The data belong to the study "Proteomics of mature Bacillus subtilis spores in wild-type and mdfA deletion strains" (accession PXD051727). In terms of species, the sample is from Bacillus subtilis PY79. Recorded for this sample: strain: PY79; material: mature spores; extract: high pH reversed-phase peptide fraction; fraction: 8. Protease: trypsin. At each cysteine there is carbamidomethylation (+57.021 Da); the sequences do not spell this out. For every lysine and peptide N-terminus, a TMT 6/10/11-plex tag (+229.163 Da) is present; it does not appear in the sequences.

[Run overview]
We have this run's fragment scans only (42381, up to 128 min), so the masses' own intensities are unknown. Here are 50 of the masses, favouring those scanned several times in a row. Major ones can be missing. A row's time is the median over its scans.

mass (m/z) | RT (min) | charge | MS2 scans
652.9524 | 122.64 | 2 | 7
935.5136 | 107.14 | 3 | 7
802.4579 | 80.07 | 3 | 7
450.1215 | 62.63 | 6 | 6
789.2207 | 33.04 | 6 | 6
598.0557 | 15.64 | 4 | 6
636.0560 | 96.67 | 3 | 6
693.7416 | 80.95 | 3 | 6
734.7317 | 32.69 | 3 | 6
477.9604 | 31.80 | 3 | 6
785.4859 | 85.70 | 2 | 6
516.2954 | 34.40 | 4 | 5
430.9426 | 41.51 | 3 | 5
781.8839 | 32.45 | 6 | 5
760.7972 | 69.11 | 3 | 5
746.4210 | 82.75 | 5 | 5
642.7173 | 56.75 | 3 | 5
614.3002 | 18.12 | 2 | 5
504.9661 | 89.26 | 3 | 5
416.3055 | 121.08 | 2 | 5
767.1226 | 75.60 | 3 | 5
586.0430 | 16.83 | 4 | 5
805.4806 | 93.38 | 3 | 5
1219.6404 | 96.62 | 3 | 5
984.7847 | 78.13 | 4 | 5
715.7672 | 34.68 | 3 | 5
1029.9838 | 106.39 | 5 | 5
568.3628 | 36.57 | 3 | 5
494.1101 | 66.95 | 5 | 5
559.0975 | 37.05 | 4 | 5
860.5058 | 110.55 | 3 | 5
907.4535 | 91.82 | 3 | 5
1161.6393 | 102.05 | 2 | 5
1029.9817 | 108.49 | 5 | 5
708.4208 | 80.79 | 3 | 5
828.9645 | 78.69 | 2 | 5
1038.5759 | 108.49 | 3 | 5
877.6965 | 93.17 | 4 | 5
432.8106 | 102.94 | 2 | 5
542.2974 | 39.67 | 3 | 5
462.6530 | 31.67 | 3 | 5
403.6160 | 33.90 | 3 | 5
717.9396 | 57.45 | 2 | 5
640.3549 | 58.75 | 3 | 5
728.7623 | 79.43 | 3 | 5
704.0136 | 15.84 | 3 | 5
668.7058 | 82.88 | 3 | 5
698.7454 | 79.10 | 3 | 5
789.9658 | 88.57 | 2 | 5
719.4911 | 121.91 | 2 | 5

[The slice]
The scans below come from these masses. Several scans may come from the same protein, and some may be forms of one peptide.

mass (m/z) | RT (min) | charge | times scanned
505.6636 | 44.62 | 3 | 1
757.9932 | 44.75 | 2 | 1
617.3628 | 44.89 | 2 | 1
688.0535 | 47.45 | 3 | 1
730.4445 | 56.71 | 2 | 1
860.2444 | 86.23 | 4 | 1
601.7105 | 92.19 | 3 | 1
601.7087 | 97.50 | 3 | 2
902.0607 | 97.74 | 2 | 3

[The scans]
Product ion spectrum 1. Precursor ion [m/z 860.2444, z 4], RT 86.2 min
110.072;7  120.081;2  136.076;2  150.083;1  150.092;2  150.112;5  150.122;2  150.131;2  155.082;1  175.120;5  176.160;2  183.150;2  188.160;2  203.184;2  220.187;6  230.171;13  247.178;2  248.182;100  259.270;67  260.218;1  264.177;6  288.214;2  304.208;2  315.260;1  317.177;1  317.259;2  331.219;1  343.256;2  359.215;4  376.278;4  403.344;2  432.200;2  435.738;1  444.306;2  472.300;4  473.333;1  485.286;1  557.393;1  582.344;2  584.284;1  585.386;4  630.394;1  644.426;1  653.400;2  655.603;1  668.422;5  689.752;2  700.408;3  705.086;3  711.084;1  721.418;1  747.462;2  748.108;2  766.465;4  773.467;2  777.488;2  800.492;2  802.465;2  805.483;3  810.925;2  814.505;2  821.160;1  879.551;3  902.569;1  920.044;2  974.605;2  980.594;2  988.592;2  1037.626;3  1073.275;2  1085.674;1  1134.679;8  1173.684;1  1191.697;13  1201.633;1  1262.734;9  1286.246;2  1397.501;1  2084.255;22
Peak annotations: nothing assigned
Candidate sequences: no reliable match

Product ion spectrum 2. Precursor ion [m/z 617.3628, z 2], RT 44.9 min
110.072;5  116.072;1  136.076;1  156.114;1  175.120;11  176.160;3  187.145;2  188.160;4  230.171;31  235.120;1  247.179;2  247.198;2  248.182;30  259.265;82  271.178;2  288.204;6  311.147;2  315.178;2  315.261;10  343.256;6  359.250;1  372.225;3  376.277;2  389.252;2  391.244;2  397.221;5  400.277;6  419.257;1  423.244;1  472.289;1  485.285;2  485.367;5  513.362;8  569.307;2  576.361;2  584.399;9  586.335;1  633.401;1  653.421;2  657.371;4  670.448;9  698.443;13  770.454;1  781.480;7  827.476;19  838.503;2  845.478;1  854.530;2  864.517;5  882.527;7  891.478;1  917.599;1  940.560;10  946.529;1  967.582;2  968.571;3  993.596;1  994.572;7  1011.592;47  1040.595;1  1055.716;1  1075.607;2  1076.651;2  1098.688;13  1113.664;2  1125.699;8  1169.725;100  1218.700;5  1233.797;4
Peak annotations: y1 at 175.12; y2 at 288.20; y3 at 389.25; y8 at 891.48; b1 at 343.26; b2 at 400.28; b3 at 513.36; b4 at 584.40; b5 at 698.44; b6 at 845.48; b7 at 946.53; y2-NH3 at 271.18; y3-NH3 at 372.23; y4-CH4SO at 472.29; y5-CH4SO at 586.34; y6-CH4SO at 657.37; y7-CH4SO at 770.45; b6-CH4SO at 781.48; b6-H2O at 827.48; b7-CH4SO at 882.53; a1 at 315.26; a3 at 485.37; a5 at 670.45; cleaved tag at 230.17
Candidate sequences:
- IGIANM[Oxidation]TIR (99%)

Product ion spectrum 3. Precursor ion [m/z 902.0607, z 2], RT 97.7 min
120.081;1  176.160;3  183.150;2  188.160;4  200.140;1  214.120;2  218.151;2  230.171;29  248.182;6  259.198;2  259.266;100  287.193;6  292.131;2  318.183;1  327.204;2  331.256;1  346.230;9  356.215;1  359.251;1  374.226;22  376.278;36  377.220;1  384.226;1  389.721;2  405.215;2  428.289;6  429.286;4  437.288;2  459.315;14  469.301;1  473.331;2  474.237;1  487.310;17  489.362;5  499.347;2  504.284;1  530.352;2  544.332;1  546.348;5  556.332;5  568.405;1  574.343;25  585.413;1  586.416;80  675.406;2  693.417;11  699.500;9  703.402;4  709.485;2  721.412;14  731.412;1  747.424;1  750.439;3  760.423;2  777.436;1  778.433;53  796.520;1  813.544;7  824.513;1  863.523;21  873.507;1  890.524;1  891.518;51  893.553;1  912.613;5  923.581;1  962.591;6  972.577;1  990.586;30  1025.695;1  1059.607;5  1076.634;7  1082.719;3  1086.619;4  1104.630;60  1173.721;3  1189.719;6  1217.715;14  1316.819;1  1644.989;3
Peak annotations: y1 at 376.28; y2 at 489.36; y3 at 586.42; y4 at 699.50; y5 at 813.54; y6 at 912.61; y7 at 1025.70; y8 at 1082.72; y10 at 1316.82; b1 at 287.19; b2 at 374.23; b3 at 487.31; b4 at 574.34; b5 at 721.41; b6 at 778.43; b7 at 891.52; b8 at 990.59; b9 at 1104.63; b10 at 1217.72; y1-NH3 at 359.25; y3-H2O at 568.41; y5-NH3 at 796.52; b2-H2O at 356.22; b3-H2O at 469.30; b4-H2O at 556.33; b5-H2O at 703.40; b6-H2O at 760.42; b7-H2O at 873.51; b8-H2O at 972.58; b9-H2O at 1086.62; a1 at 259.20; a2 at 346.23; a3 at 459.32; a4 at 546.35; a5 at 693.42; a6 at 750.44; a7 at 863.52; a8 at 962.59; a9 at 1076.63; a10 at 1189.72; parent-NH3^2+ at 893.55; int VN at 214.12; int SFG at 292.13; int FGL at 318.18; int LVN at 327.20; int GLVN at 384.23; int ISFG at 405.22; imm F at 120.08; cleaved tag at 230.17
Candidate sequences:
- GSISFGLVNIPIK (99%)

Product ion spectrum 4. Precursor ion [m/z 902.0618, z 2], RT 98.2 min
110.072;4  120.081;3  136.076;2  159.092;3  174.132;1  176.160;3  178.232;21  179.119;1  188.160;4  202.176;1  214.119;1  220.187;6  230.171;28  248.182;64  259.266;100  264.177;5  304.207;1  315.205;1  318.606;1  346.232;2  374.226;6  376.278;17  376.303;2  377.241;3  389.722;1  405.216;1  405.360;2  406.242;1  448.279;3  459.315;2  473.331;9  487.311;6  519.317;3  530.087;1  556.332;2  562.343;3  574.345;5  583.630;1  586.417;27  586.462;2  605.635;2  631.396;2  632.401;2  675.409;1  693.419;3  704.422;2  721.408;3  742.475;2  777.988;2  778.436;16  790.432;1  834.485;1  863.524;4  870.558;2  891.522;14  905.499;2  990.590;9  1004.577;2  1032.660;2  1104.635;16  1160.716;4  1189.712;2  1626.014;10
The same precursor as scan 3 and at about the same time. Recurring here: that scan's b4, b5, b6, b7, b8, b9, y1 and y3.
Peak annotations: y1 at 376.28; y3 at 586.42; b2 at 374.23; b3 at 487.31; b4 at 574.35; b5 at 721.41; b6 at 778.44; b7 at 891.52; b8 at 990.59; b9 at 1104.64; b4-H2O at 556.33; a2 at 346.23; a3 at 459.32; a5 at 693.42; a7 at 863.52; int ISFG at 405.22; imm F at 120.08; cleaved tag at 230.17
Candidate sequences:
- GSISFGLVNIPIK (99%)

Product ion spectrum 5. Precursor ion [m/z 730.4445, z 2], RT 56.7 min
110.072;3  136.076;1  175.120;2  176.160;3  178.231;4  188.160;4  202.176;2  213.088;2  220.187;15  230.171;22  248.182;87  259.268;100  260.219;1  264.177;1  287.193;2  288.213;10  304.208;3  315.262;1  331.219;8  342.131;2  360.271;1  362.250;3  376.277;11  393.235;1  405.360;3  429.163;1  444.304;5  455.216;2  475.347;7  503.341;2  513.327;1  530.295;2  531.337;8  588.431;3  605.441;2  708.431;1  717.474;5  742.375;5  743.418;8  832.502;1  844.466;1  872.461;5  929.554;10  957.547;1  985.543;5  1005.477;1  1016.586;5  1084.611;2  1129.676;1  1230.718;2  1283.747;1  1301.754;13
Peak annotations: y1 at 376.28; y2 at 475.35; y3 at 588.43; y4 at 717.47; y5 at 832.50; y6 at 929.55; y7 at 1016.59; y8 at 1129.68; b1 at 331.22; b2 at 444.30; b3 at 531.34; b5 at 743.42; b6 at 872.46; b7 at 985.54; b8 at 1084.61; b3-H2O at 513.33; a3 at 503.34; a6 at 844.47; a7 at 957.55; int PDE at 342.13; int SPDE at 429.16; int PDEI at 455.22; cleaved tag at 230.17
Candidate sequences:
- TLSPDEIVK (99%)

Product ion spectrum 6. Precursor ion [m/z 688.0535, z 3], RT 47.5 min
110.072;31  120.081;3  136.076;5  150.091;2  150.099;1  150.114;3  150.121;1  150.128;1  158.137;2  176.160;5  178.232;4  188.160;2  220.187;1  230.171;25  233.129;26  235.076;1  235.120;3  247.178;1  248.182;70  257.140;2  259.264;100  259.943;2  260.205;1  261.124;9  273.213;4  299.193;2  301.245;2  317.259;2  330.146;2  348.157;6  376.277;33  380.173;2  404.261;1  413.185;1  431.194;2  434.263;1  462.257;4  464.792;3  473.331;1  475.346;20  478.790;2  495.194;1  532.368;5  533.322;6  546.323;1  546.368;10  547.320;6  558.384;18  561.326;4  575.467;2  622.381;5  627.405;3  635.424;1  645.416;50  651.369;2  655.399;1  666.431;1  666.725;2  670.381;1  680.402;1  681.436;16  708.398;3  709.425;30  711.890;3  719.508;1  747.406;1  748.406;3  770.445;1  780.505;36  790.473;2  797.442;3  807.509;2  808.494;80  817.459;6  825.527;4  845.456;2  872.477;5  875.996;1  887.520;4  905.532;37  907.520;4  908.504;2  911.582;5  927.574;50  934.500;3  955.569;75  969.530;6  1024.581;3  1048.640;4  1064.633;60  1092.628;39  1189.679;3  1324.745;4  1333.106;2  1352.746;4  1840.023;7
Peak annotations: nothing assigned
Candidate sequences: unidentified

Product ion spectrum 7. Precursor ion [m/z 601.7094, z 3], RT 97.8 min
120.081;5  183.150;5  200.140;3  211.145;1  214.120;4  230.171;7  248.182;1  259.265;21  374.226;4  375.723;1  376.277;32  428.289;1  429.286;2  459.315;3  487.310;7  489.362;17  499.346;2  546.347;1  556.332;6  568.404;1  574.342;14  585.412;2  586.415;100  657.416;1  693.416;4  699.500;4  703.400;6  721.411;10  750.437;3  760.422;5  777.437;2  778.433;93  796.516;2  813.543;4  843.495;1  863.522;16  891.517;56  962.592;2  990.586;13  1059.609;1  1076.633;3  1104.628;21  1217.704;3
Same neutral mass as scan 3, in a different charge state and at about the same time. The peaks in common include that scan's b8, b9, b10, y1, y2, y3, y4 and y5.
Peak annotations: y1 at 376.28; y2 at 489.36; y3 at 586.42; y4 at 699.50; y5 at 813.54; b2 at 374.23; b3 at 487.31; b4 at 574.34; b5 at 721.41; b6 at 778.43; b7 at 891.52; b8 at 990.59; b9 at 1104.63; b10 at 1217.70; y3-H2O at 568.40; y5-NH3 at 796.52; b4-H2O at 556.33; b5-H2O at 703.40; b6-H2O at 760.42; a3 at 459.32; a4 at 546.35; a5 at 693.42; a6 at 750.44; a7 at 863.52; a8 at 962.59; a9 at 1076.63; int IP-CO at 183.15; int IP at 211.15; int VN at 214.12; imm F at 120.08; cleaved tag at 230.17
Candidate sequences:
- GSISFGLVNIPIK (99%)

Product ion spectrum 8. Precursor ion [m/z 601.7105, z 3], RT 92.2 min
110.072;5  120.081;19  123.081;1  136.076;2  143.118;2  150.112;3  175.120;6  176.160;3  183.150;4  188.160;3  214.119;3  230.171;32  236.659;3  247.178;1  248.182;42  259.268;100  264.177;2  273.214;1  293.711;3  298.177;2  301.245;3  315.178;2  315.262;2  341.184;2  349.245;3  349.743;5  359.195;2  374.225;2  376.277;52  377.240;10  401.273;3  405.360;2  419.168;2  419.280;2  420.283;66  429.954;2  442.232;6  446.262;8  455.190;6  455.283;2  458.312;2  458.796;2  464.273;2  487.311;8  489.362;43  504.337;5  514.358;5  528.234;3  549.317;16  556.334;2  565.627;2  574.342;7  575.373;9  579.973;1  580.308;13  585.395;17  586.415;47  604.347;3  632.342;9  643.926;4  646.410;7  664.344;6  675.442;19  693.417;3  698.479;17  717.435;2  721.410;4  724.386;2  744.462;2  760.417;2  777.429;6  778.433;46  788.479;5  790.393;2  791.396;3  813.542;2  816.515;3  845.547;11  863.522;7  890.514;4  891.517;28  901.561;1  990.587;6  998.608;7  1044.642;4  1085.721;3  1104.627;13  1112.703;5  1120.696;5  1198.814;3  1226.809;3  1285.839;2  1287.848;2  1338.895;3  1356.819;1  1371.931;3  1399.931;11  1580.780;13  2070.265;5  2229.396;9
The same neutral mass as scan 4, at another charge, but 6 min earlier. Recurring here: scan 4's b4, b5, b6, b7, b8, b9, y1 and y3.
Peak annotations: y1 at 376.28; y2 at 489.36; y3 at 586.42; y3^2+ at 293.71; y5 at 813.54; b2 at 374.23; b3 at 487.31; b4 at 574.34; b5 at 721.41; b6 at 778.43; b7 at 891.52; b8 at 990.59; b9 at 1104.63; b4-H2O at 556.33; b6-H2O at 760.42; a5 at 693.42; a7 at 863.52; imm F at 120.08; cleaved tag at 230.17
Candidate sequences:
- GSISFGLVNIPIK (99%)

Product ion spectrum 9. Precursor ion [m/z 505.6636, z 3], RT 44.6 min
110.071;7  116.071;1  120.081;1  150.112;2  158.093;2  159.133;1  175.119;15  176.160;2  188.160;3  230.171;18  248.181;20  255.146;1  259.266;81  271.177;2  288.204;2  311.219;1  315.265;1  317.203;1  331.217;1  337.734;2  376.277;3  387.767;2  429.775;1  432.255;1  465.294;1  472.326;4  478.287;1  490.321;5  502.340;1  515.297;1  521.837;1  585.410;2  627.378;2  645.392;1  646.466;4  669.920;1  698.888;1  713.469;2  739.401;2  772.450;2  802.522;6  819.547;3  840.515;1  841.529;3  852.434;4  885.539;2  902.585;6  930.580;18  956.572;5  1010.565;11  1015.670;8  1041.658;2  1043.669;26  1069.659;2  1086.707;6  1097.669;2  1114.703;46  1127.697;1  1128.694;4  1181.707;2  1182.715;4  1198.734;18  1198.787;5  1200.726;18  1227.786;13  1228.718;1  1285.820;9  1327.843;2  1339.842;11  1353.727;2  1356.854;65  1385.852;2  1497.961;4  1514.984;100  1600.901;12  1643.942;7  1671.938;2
Peak annotations: y1 at 175.12; y2 at 288.20; y4 at 472.33; y5 at 585.41; y6 at 713.47; y7 at 841.53; y8 at 1198.79; b1 at 317.20; b2^2+ at 337.73; b3 at 802.52; b4 at 930.58; b5 at 1043.67; b6 at 1114.70; b7 at 1227.79; y1-NH3 at 158.09; y2-NH3 at 271.18; b6-NH3 at 1097.67; a2 at 646.47; a4 at 902.59; a5 at 1015.67; a6 at 1086.71; parent at 1514.98; cleaved tag at 230.17
Candidate sequences:
- SKQQLAILR (99%)

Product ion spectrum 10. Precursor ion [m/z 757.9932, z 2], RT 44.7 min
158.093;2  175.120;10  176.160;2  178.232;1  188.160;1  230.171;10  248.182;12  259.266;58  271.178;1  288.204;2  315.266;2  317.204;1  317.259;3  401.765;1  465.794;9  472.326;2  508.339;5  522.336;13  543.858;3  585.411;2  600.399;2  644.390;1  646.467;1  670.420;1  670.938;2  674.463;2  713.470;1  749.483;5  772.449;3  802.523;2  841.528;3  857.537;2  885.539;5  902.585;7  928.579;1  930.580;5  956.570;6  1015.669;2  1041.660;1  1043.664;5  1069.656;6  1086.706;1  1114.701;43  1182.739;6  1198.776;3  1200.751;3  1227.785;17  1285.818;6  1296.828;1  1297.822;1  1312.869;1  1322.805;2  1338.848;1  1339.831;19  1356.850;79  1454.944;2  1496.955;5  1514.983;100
Same neutral mass as scan 9, in a different charge state and at about the same time. The peaks in common include scan 9's b6, b7, y1, y2, y4, y5, y6 and y7.
Peak annotations: y1 at 175.12; y2 at 288.20; y4 at 472.33; y5 at 585.41; y6 at 713.47; y7 at 841.53; b1 at 317.20; b2 at 674.46; b3 at 802.52; b4 at 930.58; b4^2+ at 465.79; b5 at 1043.66; b5^2+ at 522.34; b6 at 1114.70; b7 at 1227.79; b8^2+ at 670.94; y1-NH3 at 158.09; y2-NH3 at 271.18; a2 at 646.47; a4 at 902.59; a5 at 1015.67; a6 at 1086.71; parent-NH3^2+ at 749.48; parent at 1514.98; cleaved tag at 230.17
Candidate sequences:
- SKQQLAILR (99%)

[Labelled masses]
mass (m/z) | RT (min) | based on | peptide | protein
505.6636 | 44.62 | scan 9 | SKQQLAILR | ku
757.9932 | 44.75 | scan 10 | SKQQLAILR | ku
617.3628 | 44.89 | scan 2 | IGIANM[Oxidation]TIR | ku
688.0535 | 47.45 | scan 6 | unlabelled | -
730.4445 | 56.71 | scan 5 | TLSPDEIVK | ku
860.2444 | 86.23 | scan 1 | unlabelled | -
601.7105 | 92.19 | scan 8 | GSISFGLVNIPIK | ku
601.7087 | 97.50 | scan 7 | GSISFGLVNIPIK | ku
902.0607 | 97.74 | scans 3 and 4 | GSISFGLVNIPIK | ku

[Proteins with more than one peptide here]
- Scans 2, 3, 4, 5, 7, 8, 9 and 10: 4 peptides of Non-homologous end joining protein Ku (ku, O34859). These scans cover residues 24-36, 71-79 and 153-170 of its 311 residues.